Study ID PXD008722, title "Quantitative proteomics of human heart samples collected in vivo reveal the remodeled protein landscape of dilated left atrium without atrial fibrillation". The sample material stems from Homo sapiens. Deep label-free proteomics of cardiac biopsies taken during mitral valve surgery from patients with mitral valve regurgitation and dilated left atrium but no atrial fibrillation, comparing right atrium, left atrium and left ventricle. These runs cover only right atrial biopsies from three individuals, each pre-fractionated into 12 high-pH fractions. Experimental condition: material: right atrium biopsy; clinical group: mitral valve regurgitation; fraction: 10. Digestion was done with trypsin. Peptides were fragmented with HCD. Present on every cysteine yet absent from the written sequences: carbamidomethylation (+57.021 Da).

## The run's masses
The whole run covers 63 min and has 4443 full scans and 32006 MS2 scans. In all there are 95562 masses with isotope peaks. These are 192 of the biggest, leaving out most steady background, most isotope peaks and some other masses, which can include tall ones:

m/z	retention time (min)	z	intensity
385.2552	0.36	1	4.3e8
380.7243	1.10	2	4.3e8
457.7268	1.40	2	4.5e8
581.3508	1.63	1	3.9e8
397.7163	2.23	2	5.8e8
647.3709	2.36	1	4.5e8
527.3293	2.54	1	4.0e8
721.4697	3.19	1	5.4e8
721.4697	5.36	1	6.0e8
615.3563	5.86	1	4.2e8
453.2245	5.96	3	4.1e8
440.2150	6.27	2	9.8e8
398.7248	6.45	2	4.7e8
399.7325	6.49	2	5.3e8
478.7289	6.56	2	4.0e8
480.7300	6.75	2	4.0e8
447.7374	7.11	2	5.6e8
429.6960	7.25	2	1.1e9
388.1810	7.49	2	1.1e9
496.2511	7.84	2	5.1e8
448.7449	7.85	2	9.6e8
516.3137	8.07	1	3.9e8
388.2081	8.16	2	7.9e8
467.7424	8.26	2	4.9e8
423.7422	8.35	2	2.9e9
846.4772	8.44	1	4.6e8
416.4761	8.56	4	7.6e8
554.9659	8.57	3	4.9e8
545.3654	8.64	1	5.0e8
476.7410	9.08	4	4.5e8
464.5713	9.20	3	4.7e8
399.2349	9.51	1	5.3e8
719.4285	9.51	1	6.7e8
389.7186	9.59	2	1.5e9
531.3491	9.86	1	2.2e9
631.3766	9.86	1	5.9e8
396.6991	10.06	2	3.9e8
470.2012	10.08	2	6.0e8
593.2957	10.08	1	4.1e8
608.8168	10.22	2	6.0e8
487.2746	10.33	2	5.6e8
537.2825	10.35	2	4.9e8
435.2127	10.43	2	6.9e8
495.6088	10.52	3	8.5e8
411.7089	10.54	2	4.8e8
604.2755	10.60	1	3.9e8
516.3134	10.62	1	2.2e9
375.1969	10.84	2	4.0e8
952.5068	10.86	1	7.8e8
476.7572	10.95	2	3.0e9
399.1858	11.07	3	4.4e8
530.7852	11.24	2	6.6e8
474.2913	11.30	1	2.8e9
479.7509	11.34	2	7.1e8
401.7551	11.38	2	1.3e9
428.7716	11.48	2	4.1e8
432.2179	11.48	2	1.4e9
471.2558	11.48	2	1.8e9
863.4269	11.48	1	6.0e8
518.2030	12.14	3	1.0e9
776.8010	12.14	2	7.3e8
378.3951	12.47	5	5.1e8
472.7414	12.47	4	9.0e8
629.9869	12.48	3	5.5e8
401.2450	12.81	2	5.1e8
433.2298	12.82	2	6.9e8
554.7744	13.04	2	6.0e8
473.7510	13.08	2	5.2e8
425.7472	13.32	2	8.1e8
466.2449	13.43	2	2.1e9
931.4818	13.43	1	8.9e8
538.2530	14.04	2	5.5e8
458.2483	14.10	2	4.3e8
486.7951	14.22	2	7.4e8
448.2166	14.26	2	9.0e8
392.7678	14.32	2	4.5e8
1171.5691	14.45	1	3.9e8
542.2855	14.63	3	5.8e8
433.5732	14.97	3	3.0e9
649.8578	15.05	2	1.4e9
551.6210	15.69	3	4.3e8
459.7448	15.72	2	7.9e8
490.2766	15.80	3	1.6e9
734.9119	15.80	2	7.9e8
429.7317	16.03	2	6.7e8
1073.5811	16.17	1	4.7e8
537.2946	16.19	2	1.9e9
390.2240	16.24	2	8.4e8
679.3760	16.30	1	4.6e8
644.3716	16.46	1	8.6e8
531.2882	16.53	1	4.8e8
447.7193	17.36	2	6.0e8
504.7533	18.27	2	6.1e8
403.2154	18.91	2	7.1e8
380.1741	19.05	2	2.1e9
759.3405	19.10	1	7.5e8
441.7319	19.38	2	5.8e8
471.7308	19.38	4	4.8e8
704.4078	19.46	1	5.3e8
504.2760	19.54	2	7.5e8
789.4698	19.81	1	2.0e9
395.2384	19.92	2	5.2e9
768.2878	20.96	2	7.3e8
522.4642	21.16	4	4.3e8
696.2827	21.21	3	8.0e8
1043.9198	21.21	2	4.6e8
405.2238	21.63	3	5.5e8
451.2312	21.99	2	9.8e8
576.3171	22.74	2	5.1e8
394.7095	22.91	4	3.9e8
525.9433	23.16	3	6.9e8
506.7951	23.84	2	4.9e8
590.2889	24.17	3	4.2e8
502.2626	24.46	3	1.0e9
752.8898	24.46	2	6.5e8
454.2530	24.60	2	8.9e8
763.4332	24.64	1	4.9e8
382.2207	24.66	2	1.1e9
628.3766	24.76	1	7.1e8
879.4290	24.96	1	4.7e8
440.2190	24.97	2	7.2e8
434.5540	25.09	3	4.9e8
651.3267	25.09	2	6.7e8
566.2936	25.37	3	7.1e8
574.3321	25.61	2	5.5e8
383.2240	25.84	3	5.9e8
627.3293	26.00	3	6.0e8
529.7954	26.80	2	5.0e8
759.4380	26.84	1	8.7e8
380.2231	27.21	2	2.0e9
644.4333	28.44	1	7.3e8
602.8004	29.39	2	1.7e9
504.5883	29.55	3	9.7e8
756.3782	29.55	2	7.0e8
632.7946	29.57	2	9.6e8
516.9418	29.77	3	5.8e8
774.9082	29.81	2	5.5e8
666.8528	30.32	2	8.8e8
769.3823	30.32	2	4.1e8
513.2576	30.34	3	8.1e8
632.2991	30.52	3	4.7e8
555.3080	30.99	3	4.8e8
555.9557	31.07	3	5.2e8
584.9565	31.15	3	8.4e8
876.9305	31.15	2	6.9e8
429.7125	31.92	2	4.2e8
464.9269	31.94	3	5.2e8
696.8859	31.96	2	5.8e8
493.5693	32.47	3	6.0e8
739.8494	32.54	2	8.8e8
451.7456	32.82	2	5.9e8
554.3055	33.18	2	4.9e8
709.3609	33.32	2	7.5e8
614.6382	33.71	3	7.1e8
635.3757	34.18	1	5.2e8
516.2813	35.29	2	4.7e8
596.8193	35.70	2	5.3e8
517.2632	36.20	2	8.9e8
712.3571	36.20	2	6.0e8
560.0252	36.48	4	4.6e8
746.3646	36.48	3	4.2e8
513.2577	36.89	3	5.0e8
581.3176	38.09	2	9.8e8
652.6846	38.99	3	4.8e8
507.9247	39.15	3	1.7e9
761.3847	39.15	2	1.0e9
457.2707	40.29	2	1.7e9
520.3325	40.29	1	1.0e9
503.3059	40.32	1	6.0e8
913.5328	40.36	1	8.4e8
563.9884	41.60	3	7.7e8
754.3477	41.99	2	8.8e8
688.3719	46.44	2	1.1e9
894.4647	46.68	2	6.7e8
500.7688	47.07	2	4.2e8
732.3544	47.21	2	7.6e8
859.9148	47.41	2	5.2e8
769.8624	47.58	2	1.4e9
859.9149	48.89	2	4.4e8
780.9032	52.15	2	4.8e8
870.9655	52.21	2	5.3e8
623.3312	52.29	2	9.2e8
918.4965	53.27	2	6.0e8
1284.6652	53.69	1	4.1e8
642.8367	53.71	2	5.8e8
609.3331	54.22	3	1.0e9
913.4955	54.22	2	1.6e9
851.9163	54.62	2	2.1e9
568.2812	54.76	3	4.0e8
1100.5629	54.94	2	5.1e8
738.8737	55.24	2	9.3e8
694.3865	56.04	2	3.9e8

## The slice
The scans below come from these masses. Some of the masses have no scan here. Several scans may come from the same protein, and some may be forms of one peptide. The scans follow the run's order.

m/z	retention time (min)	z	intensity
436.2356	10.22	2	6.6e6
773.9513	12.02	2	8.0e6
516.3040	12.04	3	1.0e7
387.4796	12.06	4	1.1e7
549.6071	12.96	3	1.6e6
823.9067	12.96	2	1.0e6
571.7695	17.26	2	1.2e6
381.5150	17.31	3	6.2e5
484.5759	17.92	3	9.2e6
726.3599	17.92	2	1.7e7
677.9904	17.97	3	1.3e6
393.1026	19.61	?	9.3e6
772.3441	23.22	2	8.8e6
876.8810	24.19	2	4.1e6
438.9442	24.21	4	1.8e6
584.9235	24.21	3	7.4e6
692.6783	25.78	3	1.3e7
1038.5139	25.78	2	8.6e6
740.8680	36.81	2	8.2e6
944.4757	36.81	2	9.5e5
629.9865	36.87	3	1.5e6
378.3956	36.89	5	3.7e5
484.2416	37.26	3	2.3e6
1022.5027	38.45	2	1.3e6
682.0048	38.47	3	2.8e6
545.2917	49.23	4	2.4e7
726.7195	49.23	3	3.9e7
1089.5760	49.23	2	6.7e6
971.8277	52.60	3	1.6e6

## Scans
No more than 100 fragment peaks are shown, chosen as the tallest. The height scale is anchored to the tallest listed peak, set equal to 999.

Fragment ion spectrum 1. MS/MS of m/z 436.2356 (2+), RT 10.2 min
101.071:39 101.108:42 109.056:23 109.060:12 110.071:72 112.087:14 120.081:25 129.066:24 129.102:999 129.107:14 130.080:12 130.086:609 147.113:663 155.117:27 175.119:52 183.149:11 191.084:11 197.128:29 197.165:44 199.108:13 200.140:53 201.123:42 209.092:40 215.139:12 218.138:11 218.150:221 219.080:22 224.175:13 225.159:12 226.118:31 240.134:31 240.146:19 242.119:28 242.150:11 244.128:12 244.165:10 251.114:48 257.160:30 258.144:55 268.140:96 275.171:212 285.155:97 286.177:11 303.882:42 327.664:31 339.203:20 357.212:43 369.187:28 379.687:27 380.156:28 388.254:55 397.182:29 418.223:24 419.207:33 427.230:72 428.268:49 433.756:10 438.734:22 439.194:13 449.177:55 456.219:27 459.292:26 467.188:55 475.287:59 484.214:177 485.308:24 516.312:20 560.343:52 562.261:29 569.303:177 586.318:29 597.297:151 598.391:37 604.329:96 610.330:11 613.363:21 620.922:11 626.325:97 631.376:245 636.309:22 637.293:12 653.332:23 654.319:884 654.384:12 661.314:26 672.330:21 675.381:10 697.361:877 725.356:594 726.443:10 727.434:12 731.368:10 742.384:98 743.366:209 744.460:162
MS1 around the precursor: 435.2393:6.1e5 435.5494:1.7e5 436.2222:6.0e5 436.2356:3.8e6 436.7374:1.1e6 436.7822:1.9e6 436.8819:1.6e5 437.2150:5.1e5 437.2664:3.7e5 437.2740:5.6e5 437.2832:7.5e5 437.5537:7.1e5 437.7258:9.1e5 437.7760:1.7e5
Peak identities:
  147.113 y1
  218.150 y2
  275.171 y3
  388.254 y4
  475.287 y5
  604.329 y6
  268.140 b2
  397.182 b3
  484.214 b4
  597.297 b5
  654.319 b6
  327.664 b6(2+)
  725.356 b7
  129.102 y1-18
  130.086 y1-17
  200.140 y2-18
  201.123 y2-17
  257.160 y3-18
  258.144 y3-17
  586.318 y6-18
  251.114 b2-17
  380.156 b3-17
  467.188 b4-17
  636.309 b6-18
  637.293 b6-17
  240.146 a2
  369.187 a3
  456.219 a4
  569.303 a5
  626.325 a6
  697.361 a7
  427.230 parent-18(2+)
  129.066 int(GA)
  242.150 int(LGA)
  101.071 immonium Q
  101.108 immonium K
  112.087 immonium R-17
Best match: [-17.0265]-QRESLGAK
Confidence: secure, 99%
Protein: 2-oxoadipate dehydrogenase complex component E1 (DHTKD1, Q96HY7)

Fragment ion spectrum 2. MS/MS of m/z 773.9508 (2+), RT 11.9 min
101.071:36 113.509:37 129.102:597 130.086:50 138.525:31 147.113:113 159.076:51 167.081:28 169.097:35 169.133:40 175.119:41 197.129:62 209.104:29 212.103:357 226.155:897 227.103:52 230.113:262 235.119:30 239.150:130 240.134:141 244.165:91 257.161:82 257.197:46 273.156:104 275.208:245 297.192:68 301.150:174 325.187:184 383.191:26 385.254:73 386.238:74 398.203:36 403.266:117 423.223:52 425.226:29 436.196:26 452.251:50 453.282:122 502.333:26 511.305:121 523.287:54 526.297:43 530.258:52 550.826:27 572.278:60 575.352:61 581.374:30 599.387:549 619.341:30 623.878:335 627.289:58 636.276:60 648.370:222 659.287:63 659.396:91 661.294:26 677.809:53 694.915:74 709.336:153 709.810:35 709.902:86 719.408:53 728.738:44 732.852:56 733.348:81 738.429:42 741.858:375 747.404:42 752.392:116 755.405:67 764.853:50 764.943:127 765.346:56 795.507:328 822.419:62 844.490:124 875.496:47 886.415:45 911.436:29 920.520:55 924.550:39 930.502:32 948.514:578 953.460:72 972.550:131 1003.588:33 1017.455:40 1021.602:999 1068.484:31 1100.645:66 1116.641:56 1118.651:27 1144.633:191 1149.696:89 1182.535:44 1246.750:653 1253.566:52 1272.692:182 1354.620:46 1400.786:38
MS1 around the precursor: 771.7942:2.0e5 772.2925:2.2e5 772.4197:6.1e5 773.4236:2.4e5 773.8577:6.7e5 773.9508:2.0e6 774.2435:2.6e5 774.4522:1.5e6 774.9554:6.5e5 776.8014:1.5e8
Peak identities:
  147.113 y1
  275.208 y2
  403.266 y3
  502.333 y4
  599.387 y5
  795.507 y7
  924.550 y8
  1021.602 y9
  511.305 y9(2+)
  1149.696 y10
  575.352 y10(2+)
  1246.750 y11
  623.878 y11(2+)
  659.396 y12(2+)
  694.915 y13(2+)
  738.429 y14(2+)
  159.076 b2
  230.113 b3
  301.150 b4
  398.203 b5
  526.297 b6
  752.392 b8
  425.226 b9(2+)
  948.514 b10
  523.287 b11(2+)
  1144.633 b12
  1272.692 b13
  1400.786 b14
  129.102 y1-18
  130.086 y1-17
  257.197 y2-18
  385.254 y3-18
  386.238 y3-17
  1003.588 y9-18
  212.103 b3-18
  930.502 b10-18
  273.156 a4
  920.520 a10
  1116.641 a12
  764.943 parent-18(2+)
  169.097 int(AP)
  169.133 int(PV-28)
  197.129 int(PV)
  226.155 int(PK)
  227.103 int(PE)
  240.134 int(AAP)
  257.161 int(QK)
  297.192 int(APK)
  325.187 int(PVQ)
  423.223 int(PEPV)
  452.251 int(PKPE)
  453.282 int(PVQK)
  619.341 int(PEPVPV)
  648.370 int(PKPEPV)
  101.071 immonium Q
Best match: ASAAPKPEPVPVQKK
Confidence: secure, 99%
Protein: a variant or close relative of PDZ and LIM domain protein 5 (PDLIM5, Q96HC4)
Probably co-isolated: KTANDMIHAENM[+15.9949]R [z=2] - y1 175.119, y3 436.196, b5 530.258, y5 636.276, b6 661.294, y7 886.415, b8 911.436, y8 1017.455

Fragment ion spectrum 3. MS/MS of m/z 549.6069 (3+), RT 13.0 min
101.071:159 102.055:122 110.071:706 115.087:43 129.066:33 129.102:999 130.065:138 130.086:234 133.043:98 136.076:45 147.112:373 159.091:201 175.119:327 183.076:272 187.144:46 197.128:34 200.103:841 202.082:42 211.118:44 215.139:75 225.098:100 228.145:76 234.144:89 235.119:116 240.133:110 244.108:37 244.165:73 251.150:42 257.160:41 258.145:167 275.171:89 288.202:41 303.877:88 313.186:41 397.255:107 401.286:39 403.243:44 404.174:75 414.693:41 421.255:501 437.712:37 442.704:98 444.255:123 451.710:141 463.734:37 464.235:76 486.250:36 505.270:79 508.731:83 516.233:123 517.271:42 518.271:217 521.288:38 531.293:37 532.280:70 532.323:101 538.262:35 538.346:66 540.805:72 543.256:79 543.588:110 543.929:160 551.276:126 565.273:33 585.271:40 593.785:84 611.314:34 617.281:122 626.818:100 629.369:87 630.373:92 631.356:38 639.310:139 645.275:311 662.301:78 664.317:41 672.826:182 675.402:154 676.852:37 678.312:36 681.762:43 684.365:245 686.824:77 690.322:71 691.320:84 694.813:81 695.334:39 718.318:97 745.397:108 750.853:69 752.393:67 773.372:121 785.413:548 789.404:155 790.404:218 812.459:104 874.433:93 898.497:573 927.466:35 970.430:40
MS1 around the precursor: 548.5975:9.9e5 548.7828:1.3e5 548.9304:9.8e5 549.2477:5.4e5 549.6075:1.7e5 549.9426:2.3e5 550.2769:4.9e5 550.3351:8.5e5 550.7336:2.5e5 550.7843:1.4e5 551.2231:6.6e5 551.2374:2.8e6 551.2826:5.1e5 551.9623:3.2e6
Peak identities:
  147.112 y1
  275.171 y2
  518.271 y4
  631.356 y5
  745.397 y6
  874.433 y7
  228.145 b2
  516.233 b4
  645.275 b5
  773.372 b6
  451.710 b7(2+)
  508.731 b8(2+)
  565.273 b9(2+)
  593.785 b10(2+)
  686.824 b11(2+)
  750.853 b12(2+)
  129.102 y1-18
  130.086 y1-17
  257.160 y2-18
  258.145 y2-17
  211.118 b2-17
  442.704 b7-18(2+)
  585.271 b10-17(2+)
  678.312 b11-17(2+)
  617.281 a5
  543.929 parent-17(3+)
  101.071 immonium Q
  102.055 immonium E
  133.043 immonium C(cam)
  159.091 immonium W
Best match: ARQCEKENLGWQK
Confidence: secure, 99%
Protein: Desmoplakin (DSP, P15924)

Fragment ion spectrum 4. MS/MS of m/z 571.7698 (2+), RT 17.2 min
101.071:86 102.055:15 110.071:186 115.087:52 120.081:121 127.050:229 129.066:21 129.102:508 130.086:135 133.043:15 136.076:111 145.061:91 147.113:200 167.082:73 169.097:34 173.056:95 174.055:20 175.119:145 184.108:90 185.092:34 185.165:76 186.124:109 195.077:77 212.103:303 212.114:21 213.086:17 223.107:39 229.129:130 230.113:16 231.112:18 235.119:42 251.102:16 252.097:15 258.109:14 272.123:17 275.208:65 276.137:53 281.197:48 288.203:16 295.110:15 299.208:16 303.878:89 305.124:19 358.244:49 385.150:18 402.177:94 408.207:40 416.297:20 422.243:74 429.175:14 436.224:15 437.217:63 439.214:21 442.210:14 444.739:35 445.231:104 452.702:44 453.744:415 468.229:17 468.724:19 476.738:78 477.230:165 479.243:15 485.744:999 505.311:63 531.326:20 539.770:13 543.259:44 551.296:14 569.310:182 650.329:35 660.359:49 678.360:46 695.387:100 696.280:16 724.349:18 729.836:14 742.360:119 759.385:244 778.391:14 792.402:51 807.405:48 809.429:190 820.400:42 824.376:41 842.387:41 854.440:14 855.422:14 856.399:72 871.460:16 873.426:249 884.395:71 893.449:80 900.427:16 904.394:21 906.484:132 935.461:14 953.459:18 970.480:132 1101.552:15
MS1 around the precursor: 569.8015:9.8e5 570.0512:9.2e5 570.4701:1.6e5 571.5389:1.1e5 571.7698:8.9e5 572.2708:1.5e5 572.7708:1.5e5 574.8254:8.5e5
Peak identities:
  147.113 y1
  275.208 y2
  422.243 y3
  569.310 y4
  759.385 y5
  873.426 y6
  437.217 y6(2+)
  970.480 y7
  485.744 y7(2+)
  543.259 y8(2+)
  173.056 b2
  129.102 y1-18
  130.086 y1-17
  358.244 y3-64
  505.311 y4-64
  695.387 y5-64
  742.360 y5-17
  809.429 y6-64
  856.399 y6-17
  906.484 y7-64
  953.459 y7-17
  453.744 y7-64(2+)
  477.230 y7-17(2+)
  252.097 b3-18
  145.061 a2
  539.770 parent-64(2+)
  402.177 int(PNW[+3.9949])
  696.280 int(PNW[+3.9949]FM[+15.9949])
  824.376 int(PNW[+3.9949]FM[+15.9949]K)
  120.081 immonium F
Best match: GDPNW[+3.9949]FM[+15.9949]KK
Confidence: probable, 90%
Protein: Transgelin (TAGLN, Q01995)

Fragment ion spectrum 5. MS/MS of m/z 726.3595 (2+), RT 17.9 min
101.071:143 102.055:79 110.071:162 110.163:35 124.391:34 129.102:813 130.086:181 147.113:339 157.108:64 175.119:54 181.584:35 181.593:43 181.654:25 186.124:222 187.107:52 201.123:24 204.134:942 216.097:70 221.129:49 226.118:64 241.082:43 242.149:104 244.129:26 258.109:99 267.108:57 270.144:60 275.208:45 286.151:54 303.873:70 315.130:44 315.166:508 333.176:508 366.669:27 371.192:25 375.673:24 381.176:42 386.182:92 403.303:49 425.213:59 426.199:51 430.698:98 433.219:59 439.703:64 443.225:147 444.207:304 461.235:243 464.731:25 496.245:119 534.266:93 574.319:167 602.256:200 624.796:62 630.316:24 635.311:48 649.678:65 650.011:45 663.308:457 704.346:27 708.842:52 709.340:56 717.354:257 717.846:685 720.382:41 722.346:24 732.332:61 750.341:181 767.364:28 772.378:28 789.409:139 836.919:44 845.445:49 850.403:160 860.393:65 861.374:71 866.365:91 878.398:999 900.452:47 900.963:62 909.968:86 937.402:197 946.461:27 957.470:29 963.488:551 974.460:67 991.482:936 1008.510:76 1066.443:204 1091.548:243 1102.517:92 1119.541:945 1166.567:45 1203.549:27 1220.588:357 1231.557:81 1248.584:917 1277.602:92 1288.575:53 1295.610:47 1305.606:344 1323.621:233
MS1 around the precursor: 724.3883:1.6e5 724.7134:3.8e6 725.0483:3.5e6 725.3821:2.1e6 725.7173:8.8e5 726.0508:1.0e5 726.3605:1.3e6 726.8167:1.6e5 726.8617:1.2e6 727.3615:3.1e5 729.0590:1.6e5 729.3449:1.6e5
Peak identities:
  147.113 y1
  204.134 y2
  333.176 y3
  461.235 y4
  574.319 y5
  789.409 y7
  1166.567 y10
  1295.610 y11
  286.151 b2
  433.219 b3
  534.266 b4
  663.308 b5
  750.341 b6
  375.673 b6(2+)
  878.398 b7
  439.703 b7(2+)
  991.482 b8
  496.245 b8(2+)
  1119.541 b9
  1248.584 b10
  624.796 b10(2+)
  1305.606 b11
  129.102 y1-18
  130.086 y1-17
  186.124 y2-18
  187.107 y2-17
  315.166 y3-18
  443.225 y4-18
  444.207 y4-17
  772.378 y7-17
  1277.602 y11-18
  732.332 b6-18
  366.669 b6-18(2+)
  860.393 b7-18
  861.374 b7-17
  430.698 b7-18(2+)
  974.460 b8-17
  1102.517 b9-17
  1231.557 b10-17
  1288.575 b11-17
  635.311 a5
  722.346 a6
  850.403 a7
  963.488 a8
  1091.548 a9
  1220.588 a10
  717.354 parent-18(2+)
  717.846 parent-17(2+)
  216.097 int(SQ)
  242.149 int(QL)
  258.109 int(QE)
  315.130 int(QEG)
  371.192 int(LQE)
  101.071 immonium Q
  102.055 immonium E
Best match: REFTESQLQEGK
Confidence: secure, 99%
Protein: Transgelin (TAGLN, Q01995)
Probably co-isolated: TFHEASEDCISR [z=2] - y1 175.119, b3 386.182, y7 866.365, y8 937.402, y9 1066.443

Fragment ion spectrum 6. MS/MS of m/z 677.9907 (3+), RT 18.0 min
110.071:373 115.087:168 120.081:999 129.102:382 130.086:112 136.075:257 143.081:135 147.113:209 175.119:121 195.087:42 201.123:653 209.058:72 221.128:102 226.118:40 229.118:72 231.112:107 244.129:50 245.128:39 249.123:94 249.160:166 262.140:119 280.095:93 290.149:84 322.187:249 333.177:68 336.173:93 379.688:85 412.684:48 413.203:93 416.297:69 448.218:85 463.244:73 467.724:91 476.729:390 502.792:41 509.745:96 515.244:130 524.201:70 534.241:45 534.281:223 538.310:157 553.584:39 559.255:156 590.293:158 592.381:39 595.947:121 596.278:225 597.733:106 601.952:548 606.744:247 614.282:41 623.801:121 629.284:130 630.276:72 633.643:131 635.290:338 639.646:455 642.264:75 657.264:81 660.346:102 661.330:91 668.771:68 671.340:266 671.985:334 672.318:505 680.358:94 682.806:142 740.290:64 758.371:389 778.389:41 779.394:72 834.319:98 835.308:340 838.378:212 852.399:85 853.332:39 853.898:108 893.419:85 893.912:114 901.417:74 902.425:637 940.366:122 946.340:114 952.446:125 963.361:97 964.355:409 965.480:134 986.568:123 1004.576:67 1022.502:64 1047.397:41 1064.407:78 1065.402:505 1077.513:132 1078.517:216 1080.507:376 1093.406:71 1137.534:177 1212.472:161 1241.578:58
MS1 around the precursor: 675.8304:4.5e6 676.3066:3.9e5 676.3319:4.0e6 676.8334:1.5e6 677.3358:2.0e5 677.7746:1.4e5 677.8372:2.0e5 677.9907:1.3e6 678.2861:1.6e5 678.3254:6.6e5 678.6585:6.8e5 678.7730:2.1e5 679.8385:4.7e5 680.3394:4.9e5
Peak identities:
  147.113 y1
  463.244 y3
  534.281 y4
  671.340 y5
  336.173 y5(2+)
  758.371 y6
  379.688 y6(2+)
  448.218 y7(2+)
  952.446 y8
  476.729 y8(2+)
  534.241 y9(2+)
  682.806 y12(2+)
  853.898 y14(2+)
  902.425 y15(2+)
  601.952 y15(3+)
  639.646 y16(3+)
  229.118 b2
  965.480 b8
  1080.507 b9
  1137.534 b10
  129.102 y1-18
  130.086 y1-17
  467.724 y8-18(2+)
  893.419 y15-18(2+)
  893.912 y15-17(2+)
  629.284 b11-17(2+)
  201.123 a2
  671.985 parent-18(3+)
  672.318 parent-17(3+)
  110.071 immonium H
Best match: DLPWRPAEDGHSHACRK
Confidence: secure, 99%
Protein: Laminin subunit beta-2 (LAMB2, P55268)

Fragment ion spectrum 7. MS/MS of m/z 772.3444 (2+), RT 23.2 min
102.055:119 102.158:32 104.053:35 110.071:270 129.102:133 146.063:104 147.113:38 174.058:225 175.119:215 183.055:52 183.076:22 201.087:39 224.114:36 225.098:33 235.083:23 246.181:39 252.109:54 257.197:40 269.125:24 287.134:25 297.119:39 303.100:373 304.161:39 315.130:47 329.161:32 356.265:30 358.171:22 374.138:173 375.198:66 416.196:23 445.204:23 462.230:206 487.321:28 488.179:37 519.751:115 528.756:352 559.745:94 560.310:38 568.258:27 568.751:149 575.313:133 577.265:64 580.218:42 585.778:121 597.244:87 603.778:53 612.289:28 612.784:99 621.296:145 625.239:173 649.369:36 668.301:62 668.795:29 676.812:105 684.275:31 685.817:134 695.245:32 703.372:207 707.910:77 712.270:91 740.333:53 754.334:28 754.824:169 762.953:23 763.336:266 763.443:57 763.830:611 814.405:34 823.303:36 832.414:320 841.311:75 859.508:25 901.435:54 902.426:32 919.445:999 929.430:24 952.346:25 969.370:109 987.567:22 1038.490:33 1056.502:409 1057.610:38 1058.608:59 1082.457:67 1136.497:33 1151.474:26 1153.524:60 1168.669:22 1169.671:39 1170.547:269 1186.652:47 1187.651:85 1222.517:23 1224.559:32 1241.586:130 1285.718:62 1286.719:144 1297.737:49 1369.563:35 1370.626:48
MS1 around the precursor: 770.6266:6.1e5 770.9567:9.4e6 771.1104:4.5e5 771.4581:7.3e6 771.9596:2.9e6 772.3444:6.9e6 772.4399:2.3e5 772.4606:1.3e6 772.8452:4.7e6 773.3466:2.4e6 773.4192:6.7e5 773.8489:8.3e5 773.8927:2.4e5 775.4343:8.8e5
Peak identities:
  175.119 y1
  304.161 y2
  375.198 y3
  462.230 y4
  575.313 y5
  703.372 y6
  832.414 y7
  919.445 y8
  1056.502 y9
  528.756 y9(2+)
  1170.547 y10
  585.778 y10(2+)
  1241.586 y11
  621.296 y11(2+)
  1370.626 y12
  685.817 y12(2+)
  174.058 b1
  303.100 b2
  374.138 b3
  488.179 b4
  625.239 b5
  712.270 b6
  841.311 b7
  969.370 b8
  1082.457 b9
  1369.563 b12
  287.134 y2-17
  358.171 y3-17
  445.204 y4-17
  814.405 y7-18
  901.435 y8-18
  902.426 y8-17
  1038.490 y9-18
  519.751 y9-18(2+)
  1153.524 y10-17
  577.265 y10-17(2+)
  1224.559 y11-17
  612.289 y11-18(2+)
  612.784 y11-17(2+)
  676.812 y12-18(2+)
  695.245 b6-17
  823.303 b7-18
  952.346 b8-17
  1151.474 b10-18
  1222.517 b11-18
  146.063 a1
  597.244 a5
  684.275 a6
  763.336 parent-18(2+)
  763.830 parent-17(2+)
  183.076 int(EA-18)
  201.087 int(EA)
  224.114 int(NH-28)
  225.098 int(HS)
  252.109 int(NH)
  297.119 int(EAN-18)
  315.130 int(EAN)
  102.055 immonium E
  104.053 immonium M
  110.071 immonium H
Best match: [+42.0106]-MEANHSEQLSAER
Confidence: secure, 99%
Protein: Beta-taxilin (TXLNB, Q8N3L3)

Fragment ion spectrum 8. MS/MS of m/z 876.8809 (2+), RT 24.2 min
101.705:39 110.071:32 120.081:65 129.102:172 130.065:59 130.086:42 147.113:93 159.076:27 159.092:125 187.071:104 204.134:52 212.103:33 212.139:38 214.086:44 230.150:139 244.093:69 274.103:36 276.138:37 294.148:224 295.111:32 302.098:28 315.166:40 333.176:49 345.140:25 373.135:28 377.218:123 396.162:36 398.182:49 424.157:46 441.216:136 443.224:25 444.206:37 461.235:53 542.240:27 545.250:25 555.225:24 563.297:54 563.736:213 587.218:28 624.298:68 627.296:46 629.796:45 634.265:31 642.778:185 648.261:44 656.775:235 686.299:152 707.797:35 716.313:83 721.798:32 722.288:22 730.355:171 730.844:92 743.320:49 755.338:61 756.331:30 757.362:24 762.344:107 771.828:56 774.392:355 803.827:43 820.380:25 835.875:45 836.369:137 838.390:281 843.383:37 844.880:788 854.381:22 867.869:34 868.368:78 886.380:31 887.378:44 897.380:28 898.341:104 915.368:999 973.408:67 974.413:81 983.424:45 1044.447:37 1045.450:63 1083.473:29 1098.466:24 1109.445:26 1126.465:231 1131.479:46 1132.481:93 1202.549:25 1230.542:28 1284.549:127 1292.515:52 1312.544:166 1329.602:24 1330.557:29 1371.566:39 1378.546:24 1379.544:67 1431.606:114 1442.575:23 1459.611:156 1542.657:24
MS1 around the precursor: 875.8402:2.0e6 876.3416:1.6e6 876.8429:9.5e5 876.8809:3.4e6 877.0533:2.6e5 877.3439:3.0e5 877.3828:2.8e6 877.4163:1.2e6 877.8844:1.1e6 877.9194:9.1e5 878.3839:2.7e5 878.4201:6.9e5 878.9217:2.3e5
Peak identities:
  147.113 y1
  294.148 y2
  441.216 y3
  627.296 y4
  838.390 y6
  1329.602 y10
  762.344 y12(2+)
  424.157 b4
  587.218 b5
  743.320 b6
  915.368 b8
  1126.465 b10
  563.736 b10(2+)
  1312.544 b11
  656.775 b11(2+)
  1459.611 b12
  803.827 b13(2+)
  129.102 y1-18
  130.086 y1-17
  230.150 y2-64
  276.138 y2-18
  377.218 y3-64
  563.297 y4-64
  774.392 y6-64
  898.341 b8-17
  1109.445 b10-17
  555.225 b10-17(2+)
  648.261 b11-17(2+)
  1442.575 b12-17
  721.798 b12-17(2+)
  1542.657 b13-64
  396.162 a4
  887.378 a8
  1098.466 a10
  1284.549 a11
  844.880 parent-64(2+)
  867.869 parent-18(2+)
  868.368 parent-17(2+)
  212.103 int(PN)
  295.111 int(FM[+15.9949])
  398.182 int(PNW)
  545.250 int(PNWF)
  110.071 immonium H
  120.081 immonium F
  159.092 immonium W
Best match: NDGHYRGDPNWFM[+15.9949]K
Confidence: secure, 99%
Protein: Transgelin (TAGLN, Q01995)
Probably co-isolated: ADGESCSASMMYQEGK [z=2] - b2 187.071, y2 204.134, b3 244.093, y3 333.176, b4 373.135, y4 461.235, y5 624.298, y6 755.338, y7 886.380, y8 973.408, y9 1044.447, y10 1131.479, y12 1378.546

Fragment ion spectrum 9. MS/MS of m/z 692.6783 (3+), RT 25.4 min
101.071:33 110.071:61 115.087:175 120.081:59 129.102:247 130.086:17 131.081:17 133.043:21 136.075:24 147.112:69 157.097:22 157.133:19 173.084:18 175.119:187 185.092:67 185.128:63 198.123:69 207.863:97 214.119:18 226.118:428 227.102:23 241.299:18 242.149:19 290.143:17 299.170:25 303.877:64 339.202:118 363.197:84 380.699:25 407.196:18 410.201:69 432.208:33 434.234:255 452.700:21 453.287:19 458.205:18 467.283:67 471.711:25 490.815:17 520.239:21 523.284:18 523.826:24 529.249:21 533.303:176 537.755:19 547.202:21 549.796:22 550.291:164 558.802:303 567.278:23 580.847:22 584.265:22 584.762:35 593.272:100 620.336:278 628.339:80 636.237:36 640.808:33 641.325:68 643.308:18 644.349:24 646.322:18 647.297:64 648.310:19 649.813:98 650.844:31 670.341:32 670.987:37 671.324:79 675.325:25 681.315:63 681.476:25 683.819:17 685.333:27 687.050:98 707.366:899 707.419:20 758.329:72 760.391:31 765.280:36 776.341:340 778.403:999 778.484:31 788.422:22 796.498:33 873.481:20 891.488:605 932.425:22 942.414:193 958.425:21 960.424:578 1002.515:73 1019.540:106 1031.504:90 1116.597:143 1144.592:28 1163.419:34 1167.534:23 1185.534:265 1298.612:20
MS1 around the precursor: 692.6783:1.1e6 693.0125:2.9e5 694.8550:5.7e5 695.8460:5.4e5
Peak identities:
  175.119 y1
  363.197 y3
  434.234 y4
  533.303 y5
  620.336 y6
  707.366 y7
  778.403 y8
  891.488 y9
  1019.540 y10
  1116.597 y11
  558.802 y11(2+)
  650.844 y13(2+)
  432.208 b4
  647.297 b6
  776.341 b7
  960.424 b9
  1185.534 b11
  593.272 b11(2+)
  1298.612 b12
  649.813 b12(2+)
  685.333 b13(2+)
  760.391 y8-18
  380.699 y8-18(2+)
  873.481 y9-18
  1002.515 y10-17
  549.796 y11-18(2+)
  550.291 y11-17(2+)
  299.170 b3-18
  758.329 b7-18
  942.414 b9-18
  471.711 b9-18(2+)
  520.239 b10-18(2+)
  1167.534 b11-18
  584.265 b11-18(2+)
  584.762 b11-17(2+)
  640.808 b12-18(2+)
  932.425 a9
  157.097 int(PS-28)
  157.133 int(LA-28)
  185.092 int(PS)
  185.128 int(LA)
  198.123 int(PQ-28)
  226.118 int(PQ)
  227.102 int(EP)
  242.149 int(QL)
  339.202 int(PQL)
  410.201 int(PSPQ)
  523.284 int(PSPQL)
  101.071 immonium Q
Best match: KTSN[+0.9840]SQEPSPQLASSVASTR
Confidence: probable, 90%
Other possibilities: KTSNSQ[+0.9840]EPSPQLASSVASTR (outside chance, 5%)
Localization is not certain.
Protein: a variant or close relative of PDZ and LIM domain protein 5 (PDLIM5, Q96HC4)

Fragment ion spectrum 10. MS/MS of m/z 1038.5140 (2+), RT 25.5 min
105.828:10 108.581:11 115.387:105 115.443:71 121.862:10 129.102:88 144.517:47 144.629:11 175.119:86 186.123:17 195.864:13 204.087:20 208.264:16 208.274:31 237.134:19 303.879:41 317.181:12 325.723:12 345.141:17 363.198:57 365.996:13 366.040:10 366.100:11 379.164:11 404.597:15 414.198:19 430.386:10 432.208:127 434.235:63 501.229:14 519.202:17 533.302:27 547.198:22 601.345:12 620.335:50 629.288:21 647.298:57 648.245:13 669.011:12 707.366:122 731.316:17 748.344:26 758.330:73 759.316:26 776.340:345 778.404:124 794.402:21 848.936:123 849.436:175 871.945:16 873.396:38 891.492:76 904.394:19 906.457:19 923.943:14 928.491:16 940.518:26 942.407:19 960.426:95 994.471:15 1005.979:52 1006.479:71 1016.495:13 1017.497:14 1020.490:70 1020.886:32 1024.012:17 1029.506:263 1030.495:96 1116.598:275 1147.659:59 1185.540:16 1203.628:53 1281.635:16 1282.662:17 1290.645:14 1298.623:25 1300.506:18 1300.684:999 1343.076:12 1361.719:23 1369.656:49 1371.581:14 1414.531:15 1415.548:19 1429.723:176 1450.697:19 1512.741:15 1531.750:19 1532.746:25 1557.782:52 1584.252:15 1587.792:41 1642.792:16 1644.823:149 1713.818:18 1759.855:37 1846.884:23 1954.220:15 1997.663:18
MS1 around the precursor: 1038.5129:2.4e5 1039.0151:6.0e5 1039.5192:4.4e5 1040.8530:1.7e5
The same neutral mass as scan 9, at another charge and at about the same time. The peaks in common include scan 9's y3, y4, y5, y6, y7, y8, y9 and y11.
Peak identities:
  175.119 y1
  363.198 y3
  434.235 y4
  533.302 y5
  620.335 y6
  707.366 y7
  778.404 y8
  891.492 y9
  1116.598 y11
  1203.628 y12
  1300.684 y13
  1429.723 y14
  1557.782 y15
  1644.823 y16
  1759.855 y17
  1846.884 y18
  923.943 y18(2+)
  317.181 b3
  432.208 b4
  647.298 b6
  776.340 b7
  873.396 b8
  960.426 b9
  1185.540 b11
  1298.623 b12
  1369.656 b13
  1642.792 b16
  1713.818 b17
  1282.662 y13-18
  414.198 b4-18
  501.229 b5-18
  629.288 b6-18
  758.330 b7-18
  759.316 b7-17
  942.407 b9-18
  748.344 a7
  1029.506 parent-18(2+)
  345.141 int(SQE)
Best match: KTSN[+0.9840]SQEPSPQLASSVASTR
Confidence: secure, 99%
Protein: a variant or close relative of PDZ and LIM domain protein 5 (PDLIM5, Q96HC4)

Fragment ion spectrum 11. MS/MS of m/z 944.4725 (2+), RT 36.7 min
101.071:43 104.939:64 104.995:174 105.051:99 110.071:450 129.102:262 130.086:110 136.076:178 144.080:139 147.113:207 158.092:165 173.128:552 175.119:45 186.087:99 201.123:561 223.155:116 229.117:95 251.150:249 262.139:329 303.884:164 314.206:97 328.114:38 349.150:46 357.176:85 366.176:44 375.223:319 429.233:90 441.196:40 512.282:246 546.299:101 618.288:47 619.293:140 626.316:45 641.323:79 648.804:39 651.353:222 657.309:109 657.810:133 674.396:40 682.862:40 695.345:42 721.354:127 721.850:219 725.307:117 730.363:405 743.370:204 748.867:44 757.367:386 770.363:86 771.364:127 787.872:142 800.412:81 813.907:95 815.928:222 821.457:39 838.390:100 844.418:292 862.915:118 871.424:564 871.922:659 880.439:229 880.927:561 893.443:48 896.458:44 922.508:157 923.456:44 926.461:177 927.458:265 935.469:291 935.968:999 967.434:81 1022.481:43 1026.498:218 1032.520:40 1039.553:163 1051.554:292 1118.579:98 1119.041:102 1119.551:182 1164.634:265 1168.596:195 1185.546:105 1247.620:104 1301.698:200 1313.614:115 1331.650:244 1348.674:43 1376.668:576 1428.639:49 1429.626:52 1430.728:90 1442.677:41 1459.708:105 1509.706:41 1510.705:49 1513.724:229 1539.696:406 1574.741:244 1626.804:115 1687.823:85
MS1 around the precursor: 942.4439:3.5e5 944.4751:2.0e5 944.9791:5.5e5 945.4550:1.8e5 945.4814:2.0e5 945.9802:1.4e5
Peak identities:
  147.113 y1
  262.139 y2
  375.223 y3
  512.282 y4
  641.323 y5
  770.363 y6
  926.461 y7
  1039.553 y8
  1168.596 y9
  1331.650 y10
  1459.708 y11
  730.363 y11(2+)
  1574.741 y12
  787.872 y12(2+)
  1687.823 y13
  844.418 y13(2+)
  201.123 b2
  314.206 b3
  429.233 b4
  1118.579 b9
  1247.620 b10
  1376.668 b11
  1513.724 b12
  757.367 b12(2+)
  1626.804 b13
  813.907 b13(2+)
  871.424 b14(2+)
  129.102 y1-18
  130.086 y1-17
  657.810 y10-17(2+)
  1442.677 y11-17
  721.354 y11-18(2+)
  721.850 y11-17(2+)
  862.915 b14-17(2+)
  173.128 a2
  1348.674 a11
  935.469 parent-18(2+)
  935.968 parent-17(2+)
  223.155 int(HL-28)
  229.117 int(ID)
  251.150 int(HL)
  357.176 int(IDQ)
  366.176 int(HLD)
  101.071 immonium Q
  110.071 immonium H
  136.076 immonium Y
  871.922 b14(2+) 13C
Best match: SIIDQYELREEHLDK
Confidence: secure, 99%
Protein: Beta-taxilin (TXLNB, Q8N3L3)

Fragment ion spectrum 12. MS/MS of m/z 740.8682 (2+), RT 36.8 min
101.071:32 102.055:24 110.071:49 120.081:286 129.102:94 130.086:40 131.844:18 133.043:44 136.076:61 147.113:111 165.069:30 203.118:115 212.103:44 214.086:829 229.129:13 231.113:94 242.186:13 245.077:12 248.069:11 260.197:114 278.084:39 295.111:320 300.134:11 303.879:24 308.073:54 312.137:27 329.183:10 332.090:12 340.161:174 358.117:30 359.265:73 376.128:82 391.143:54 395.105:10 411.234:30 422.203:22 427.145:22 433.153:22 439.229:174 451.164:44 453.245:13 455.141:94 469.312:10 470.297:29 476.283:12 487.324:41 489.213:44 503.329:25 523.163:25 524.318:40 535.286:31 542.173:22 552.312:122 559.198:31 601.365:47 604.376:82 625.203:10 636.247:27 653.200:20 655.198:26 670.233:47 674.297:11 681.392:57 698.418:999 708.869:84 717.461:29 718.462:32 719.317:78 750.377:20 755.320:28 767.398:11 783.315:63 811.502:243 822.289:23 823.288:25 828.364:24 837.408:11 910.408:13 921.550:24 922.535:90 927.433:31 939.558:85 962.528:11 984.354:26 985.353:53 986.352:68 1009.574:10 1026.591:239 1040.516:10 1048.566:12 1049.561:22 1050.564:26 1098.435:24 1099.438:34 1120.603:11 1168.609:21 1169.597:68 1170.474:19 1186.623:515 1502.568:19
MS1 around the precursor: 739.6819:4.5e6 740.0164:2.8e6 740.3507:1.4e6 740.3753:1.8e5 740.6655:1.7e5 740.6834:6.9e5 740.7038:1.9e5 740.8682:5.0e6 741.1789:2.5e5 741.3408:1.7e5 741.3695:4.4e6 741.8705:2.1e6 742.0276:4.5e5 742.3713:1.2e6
Peak identities:
  147.113 y1
  260.197 y2
  359.265 y3
  487.324 y4
  601.365 y5
  698.418 y6
  811.502 y7
  939.558 y8
  1026.591 y9
  1186.623 y10
  295.111 b2
  455.141 b3
  542.173 b4
  670.233 b5
  783.315 b6
  129.102 y1-18
  130.086 y1-17
  242.186 y2-18
  469.312 y4-18
  470.297 y4-17
  681.392 y6-17
  922.535 y8-17
  1009.574 y9-17
  1168.609 y10-18
  1169.597 y10-17
  231.113 b2-64
  391.143 b3-64
  653.200 b5-17
  719.317 b6-64
  427.145 a3
  755.320 a6
  708.869 parent-64(2+)
  212.103 int(PN)
  248.069 int(CS)
  308.073 int(M[+15.9949]C)
  329.183 int(SQL)
  340.161 int(PNQ)
  358.117 int(CSQ-18)
  376.128 int(CSQ)
  395.105 int(M[+15.9949]CS)
  439.229 int(PNQV)
  453.245 int(QLPN)
  489.213 int(CSQL)
  523.163 int(M[+15.9949]CSQ)
  552.312 int(PNQVL)
  101.071 immonium Q
  120.081 immonium F
  133.043 immonium C(cam)
Best match: FM[+15.9949]CSQLPNQVLK
Confidence: secure, 99%
Protein: EH domain-containing protein 4 (EHD4, Q9H223)

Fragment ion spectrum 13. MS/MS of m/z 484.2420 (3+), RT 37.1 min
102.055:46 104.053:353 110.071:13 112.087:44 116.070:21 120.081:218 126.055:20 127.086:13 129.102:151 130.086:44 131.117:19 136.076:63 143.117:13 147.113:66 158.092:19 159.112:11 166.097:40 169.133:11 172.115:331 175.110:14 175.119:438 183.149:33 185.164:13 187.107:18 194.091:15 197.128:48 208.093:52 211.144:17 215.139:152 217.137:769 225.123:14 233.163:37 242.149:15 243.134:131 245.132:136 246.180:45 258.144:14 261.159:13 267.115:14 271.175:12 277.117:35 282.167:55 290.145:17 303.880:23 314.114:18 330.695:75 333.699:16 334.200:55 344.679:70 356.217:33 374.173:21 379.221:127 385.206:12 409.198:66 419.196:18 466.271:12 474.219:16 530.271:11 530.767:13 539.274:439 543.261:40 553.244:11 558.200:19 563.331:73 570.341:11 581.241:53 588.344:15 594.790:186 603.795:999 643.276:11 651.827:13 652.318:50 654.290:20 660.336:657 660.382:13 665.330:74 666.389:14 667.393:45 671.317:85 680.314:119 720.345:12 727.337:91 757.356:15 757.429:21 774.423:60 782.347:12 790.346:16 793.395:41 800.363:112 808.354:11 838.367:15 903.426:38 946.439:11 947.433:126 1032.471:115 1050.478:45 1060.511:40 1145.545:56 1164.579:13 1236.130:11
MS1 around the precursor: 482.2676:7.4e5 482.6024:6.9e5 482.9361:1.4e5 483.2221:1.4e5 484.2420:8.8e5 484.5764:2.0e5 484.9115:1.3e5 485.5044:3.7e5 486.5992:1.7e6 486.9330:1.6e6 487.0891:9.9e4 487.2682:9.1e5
Peak identities:
  175.119 y1
  290.145 y2
  344.679 y5(2+)
  409.198 y6(2+)
  539.274 y8(2+)
  603.795 y9(2+)
  660.336 y10(2+)
  245.132 b2
  374.173 b3
  158.092 y1-17
  543.261 y4-17
  671.317 y5-17
  800.363 y6-17
  946.439 y7-18
  947.433 y7-17
  474.219 y7-17(2+)
  1060.511 y8-17
  530.271 y8-18(2+)
  594.790 y9-18(2+)
  651.827 y10-17(2+)
  217.137 a2
  215.139 int(LE-28)
  225.123 int(LE-18)
  233.163 int(LF-28)
  243.134 int(LE)
  261.159 int(LF)
  277.117 int(FE)
  356.217 int(LEL)
  102.055 immonium E
  104.053 immonium M
  112.087 immonium R-17
  120.081 immonium F
Best match: MLELFEQNRDR
Confidence: secure, 99%
Protein: Thymidine kinase 2, mitochondrial (TK2, O00142)

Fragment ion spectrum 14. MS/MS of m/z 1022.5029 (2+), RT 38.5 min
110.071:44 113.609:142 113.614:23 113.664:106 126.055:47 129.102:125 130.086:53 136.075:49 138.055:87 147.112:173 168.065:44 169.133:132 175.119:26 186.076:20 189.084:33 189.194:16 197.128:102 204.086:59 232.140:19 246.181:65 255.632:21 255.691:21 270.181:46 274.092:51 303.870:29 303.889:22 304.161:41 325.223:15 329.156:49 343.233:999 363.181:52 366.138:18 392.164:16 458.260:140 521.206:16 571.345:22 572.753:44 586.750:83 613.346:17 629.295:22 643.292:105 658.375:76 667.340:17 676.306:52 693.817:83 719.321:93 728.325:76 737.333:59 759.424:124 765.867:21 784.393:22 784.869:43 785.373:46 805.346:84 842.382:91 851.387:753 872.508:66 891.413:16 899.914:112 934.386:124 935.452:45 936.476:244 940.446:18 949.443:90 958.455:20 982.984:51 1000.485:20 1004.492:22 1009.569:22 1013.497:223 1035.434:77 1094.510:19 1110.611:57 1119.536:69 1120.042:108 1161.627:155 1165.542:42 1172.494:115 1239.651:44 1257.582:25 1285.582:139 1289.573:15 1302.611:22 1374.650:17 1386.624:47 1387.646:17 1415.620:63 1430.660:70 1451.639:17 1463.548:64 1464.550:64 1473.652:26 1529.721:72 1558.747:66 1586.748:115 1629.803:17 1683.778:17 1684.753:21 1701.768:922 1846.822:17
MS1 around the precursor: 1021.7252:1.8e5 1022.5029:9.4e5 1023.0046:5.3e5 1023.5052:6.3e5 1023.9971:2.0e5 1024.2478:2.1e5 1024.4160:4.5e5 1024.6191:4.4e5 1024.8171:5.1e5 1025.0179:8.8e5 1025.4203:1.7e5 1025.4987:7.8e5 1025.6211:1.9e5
Peak identities:
  147.112 y1
  246.181 y2
  343.233 y3
  458.260 y4
  571.345 y5
  658.375 y6
  759.424 y7
  872.508 y8
  1009.569 y9
  1110.611 y10
  1239.651 y11
  936.476 y16(2+)
  329.156 b3
  676.306 b6
  805.346 b7
  934.386 b8
  1035.434 b9
  1172.494 b10
  586.750 b10(2+)
  1285.582 b11
  643.292 b11(2+)
  1386.624 b12
  693.817 b12(2+)
  1473.652 b13
  737.333 b13(2+)
  1586.748 b14
  1701.768 b15
  851.387 b15(2+)
  899.914 b16(2+)
  949.443 b17(2+)
  129.102 y1-18
  130.086 y1-17
  325.223 y3-18
  728.325 b13-18(2+)
  784.869 b14-18(2+)
  1684.753 b15-17
  842.382 b15-18(2+)
  940.446 b17-18(2+)
  1257.582 a11
  1558.747 a14
  1013.497 parent-18(2+)
  169.133 int(PV-28)
  197.128 int(PV)
  110.071 immonium H
  785.373 b14-18(2+) 13C
Best match: GDREAFEETHLTSLDPVK
Confidence: secure, 99%
Protein: Pyridoxine-5'-phosphate oxidase (PNPO, Q9NVS9)

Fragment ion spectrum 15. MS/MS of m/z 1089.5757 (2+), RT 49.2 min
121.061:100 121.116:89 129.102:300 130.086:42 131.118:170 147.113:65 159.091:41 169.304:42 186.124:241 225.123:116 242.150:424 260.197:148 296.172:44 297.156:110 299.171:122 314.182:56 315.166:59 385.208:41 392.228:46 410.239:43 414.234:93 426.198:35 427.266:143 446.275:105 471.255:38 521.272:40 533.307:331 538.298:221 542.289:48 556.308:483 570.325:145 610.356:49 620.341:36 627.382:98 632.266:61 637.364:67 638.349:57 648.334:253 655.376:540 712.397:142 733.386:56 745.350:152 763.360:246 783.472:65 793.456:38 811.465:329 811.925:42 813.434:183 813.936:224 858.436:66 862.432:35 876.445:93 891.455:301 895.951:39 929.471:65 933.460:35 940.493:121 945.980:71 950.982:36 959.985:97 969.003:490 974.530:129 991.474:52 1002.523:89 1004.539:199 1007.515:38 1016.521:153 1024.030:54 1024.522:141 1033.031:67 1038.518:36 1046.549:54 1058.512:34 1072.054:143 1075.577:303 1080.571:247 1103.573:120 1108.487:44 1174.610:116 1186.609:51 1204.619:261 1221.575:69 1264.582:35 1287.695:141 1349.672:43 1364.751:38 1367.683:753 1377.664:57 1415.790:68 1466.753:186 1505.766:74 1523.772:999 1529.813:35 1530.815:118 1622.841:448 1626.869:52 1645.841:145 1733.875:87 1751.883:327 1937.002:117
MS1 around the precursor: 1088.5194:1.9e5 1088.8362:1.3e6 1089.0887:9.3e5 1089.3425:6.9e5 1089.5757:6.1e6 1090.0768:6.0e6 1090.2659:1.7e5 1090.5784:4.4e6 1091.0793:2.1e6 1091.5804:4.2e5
Peak identities:
  147.113 y1
  260.197 y2
  446.275 y3
  533.307 y4
  648.334 y5
  763.360 y6
  891.455 y7
  1004.539 y8
  1075.577 y9
  538.298 y9(2+)
  1204.619 y10
  1367.683 y11
  1466.753 y12
  1523.772 y13
  1622.841 y14
  811.925 y14(2+)
  1751.883 y15
  876.445 y15(2+)
  940.493 y16(2+)
  1937.002 y17
  969.003 y17(2+)
  1033.031 y18(2+)
  242.150 b2
  299.171 b3
  427.266 b4
  556.308 b5
  655.376 b6
  712.397 b7
  811.465 b8
  974.530 b9
  1103.573 b10
  1174.610 b11
  1287.695 b12
  1415.790 b13
  1530.815 b14
  1645.841 b15
  959.985 b17(2+)
  1016.521 b18(2+)
  129.102 y1-18
  130.086 y1-17
  745.350 y6-18
  1186.609 y10-18
  1349.672 y11-18
  1505.766 y13-18
  1733.875 y15-18
  1024.030 y18-18(2+)
  1024.522 y18-17(2+)
  225.123 b2-17
  410.239 b4-17
  637.364 b6-18
  638.349 b6-17
  793.456 b8-18
  950.982 b17-18(2+)
  1007.515 b18-18(2+)
  627.382 a6
  783.472 a8
  1080.571 parent-18(2+)
  186.124 int(GK)
  297.156 int(GKE-18)
  314.182 int(QGK)
  315.166 int(GKE)
  385.208 int(EVGV)
  414.234 int(GKEV)
  159.091 immonium W
Best match: LQGKEVGVYEALKDDSWLK
Confidence: secure, 99%
Protein: Malate dehydrogenase, cytoplasmic (MDH1, P40925)

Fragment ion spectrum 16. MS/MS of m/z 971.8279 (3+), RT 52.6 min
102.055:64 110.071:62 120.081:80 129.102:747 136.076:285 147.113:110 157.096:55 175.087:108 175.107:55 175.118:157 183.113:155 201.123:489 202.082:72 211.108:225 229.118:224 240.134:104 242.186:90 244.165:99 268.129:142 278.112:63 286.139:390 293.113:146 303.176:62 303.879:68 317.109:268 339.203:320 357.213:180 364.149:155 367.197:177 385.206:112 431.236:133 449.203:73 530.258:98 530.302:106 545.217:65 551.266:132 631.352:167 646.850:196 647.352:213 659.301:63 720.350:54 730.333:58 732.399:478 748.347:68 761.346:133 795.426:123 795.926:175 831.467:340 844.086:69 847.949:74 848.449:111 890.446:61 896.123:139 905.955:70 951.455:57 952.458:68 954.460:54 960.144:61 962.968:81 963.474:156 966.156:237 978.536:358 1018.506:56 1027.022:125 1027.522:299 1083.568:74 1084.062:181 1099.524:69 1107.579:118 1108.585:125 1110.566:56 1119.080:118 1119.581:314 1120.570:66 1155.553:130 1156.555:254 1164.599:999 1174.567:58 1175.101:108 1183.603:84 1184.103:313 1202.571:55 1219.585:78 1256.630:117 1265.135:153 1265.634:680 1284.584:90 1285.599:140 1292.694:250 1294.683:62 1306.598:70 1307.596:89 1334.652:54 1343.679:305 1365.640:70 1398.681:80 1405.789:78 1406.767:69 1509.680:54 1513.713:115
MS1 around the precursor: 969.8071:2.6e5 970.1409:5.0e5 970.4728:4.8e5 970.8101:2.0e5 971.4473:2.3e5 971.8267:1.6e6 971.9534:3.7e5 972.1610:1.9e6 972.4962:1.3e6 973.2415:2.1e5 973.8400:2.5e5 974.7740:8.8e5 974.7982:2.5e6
Peak identities:
  175.118 y1
  303.176 y2
  431.236 y3
  530.302 y4
  631.352 y5
  732.399 y6
  831.467 y7
  978.536 y8
  1107.579 y9
  1164.599 y10
  1292.694 y11
  646.850 y11(2+)
  1405.789 y12
  847.949 y14(2+)
  962.968 y16(2+)
  1027.022 y17(2+)
  1083.568 y18(2+)
  1119.080 y19(2+)
  1183.603 y20(2+)
  1265.135 y21(2+)
  229.118 b2
  286.139 b3
  385.206 b4
  748.347 b7
  1219.585 b11
  795.426 y13-18(2+)
  954.460 y16-17(2+)
  1018.506 y17-17(2+)
  1110.566 y19-17(2+)
  1256.630 y21-17(2+)
  211.108 b2-18
  268.129 b3-18
  367.197 b4-18
  530.258 b5-18
  659.301 b6-18
  730.333 b7-18
  102.055 a1
  201.123 a2
  357.213 a4
  966.156 parent-17(3+)
  129.102 int(VG-28)
  157.096 int(VG)
  242.186 int(LK)
  293.113 int(YE)
  364.149 int(YEA)
  449.203 int(GVYE)
  120.081 immonium F
  136.076 immonium Y
  647.352 y11(2+) 13C
  795.926 y13-18(2+) 13C
  848.449 y14(2+) 13C
  963.474 y16(2+) 13C
  1027.522 y17(2+) 13C
  1084.062 y18(2+) 13C
  1108.585 y9 13C
Best match: EVGVYEALKDDSW[+15.9949]LKGEFVTTVQQR
Confidence: favoured, 75%
Protein: Malate dehydrogenase, cytoplasmic (MDH1, P40925), if the peptide is right

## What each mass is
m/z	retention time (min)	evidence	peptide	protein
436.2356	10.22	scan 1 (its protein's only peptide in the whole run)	[-17.0265]-QRESLGAK	DHTKD1 (rests on one peptide)
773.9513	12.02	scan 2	ASAAPKPEPVPVQKK	a variant or close relative of PDLIM5
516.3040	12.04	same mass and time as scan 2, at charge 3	ASAAPKPEPVPVQKK	a variant or close relative of PDLIM5
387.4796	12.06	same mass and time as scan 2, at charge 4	ASAAPKPEPVPVQKK	a variant or close relative of PDLIM5
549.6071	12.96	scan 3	ARQCEKENLGWQK	DSP
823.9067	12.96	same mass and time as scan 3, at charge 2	ARQCEKENLGWQK	DSP
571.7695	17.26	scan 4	GDPNW[+3.9949]FM[+15.9949]KK	TAGLN
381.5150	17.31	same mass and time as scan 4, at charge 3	GDPNW[+3.9949]FM[+15.9949]KK	TAGLN
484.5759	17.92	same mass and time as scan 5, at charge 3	REFTESQLQEGK	TAGLN
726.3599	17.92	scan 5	REFTESQLQEGK	TAGLN
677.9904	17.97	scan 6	DLPWRPAEDGHSHACRK	LAMB2
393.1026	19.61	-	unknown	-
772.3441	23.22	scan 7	[+42.0106]-MEANHSEQLSAER	TXLNB
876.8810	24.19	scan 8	NDGHYRGDPNWFM[+15.9949]K	TAGLN
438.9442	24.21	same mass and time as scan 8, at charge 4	NDGHYRGDPNWFM[+15.9949]K	TAGLN
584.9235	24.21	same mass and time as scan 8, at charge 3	NDGHYRGDPNWFM[+15.9949]K	TAGLN
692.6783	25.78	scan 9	KTSN[+0.9840]SQEPSPQLASSVASTR (site uncertain)	a variant or close relative of PDLIM5
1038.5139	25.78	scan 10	KTSN[+0.9840]SQEPSPQLASSVASTR	a variant or close relative of PDLIM5
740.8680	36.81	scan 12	FM[+15.9949]CSQLPNQVLK	EHD4
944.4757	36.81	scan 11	SIIDQYELREEHLDK	TXLNB
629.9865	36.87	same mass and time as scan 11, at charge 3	SIIDQYELREEHLDK	TXLNB
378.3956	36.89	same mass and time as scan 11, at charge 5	SIIDQYELREEHLDK	TXLNB
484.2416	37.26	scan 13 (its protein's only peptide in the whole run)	MLELFEQNRDR	TK2 (rests on one peptide)
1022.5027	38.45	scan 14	GDREAFEETHLTSLDPVK	PNPO
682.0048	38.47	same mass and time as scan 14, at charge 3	GDREAFEETHLTSLDPVK	PNPO
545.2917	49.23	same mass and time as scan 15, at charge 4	LQGKEVGVYEALKDDSWLK	MDH1
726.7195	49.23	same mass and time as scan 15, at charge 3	LQGKEVGVYEALKDDSWLK	MDH1
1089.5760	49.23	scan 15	LQGKEVGVYEALKDDSWLK	MDH1
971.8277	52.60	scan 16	EVGVYEALKDDSW[+15.9949]LKGEFVTTVQQR (uncertain)	MDH1, if the peptide is right

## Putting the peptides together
- Scans 2, 9 and 10: 2 peptides of PDZ and LIM domain protein 5 (PDLIM5, Q96HC4) or of its close relatives.
- Scans 4, 5 and 8: 3 peptides of Transgelin (TAGLN, Q01995). These scans cover residues 141-155 and 161-172 of its 201 residues.
- Scans 7 and 11: 2 peptides of Beta-taxilin (TXLNB, Q8N3L3). These scans cover residues 1-13 and 284-298 of its 684 residues.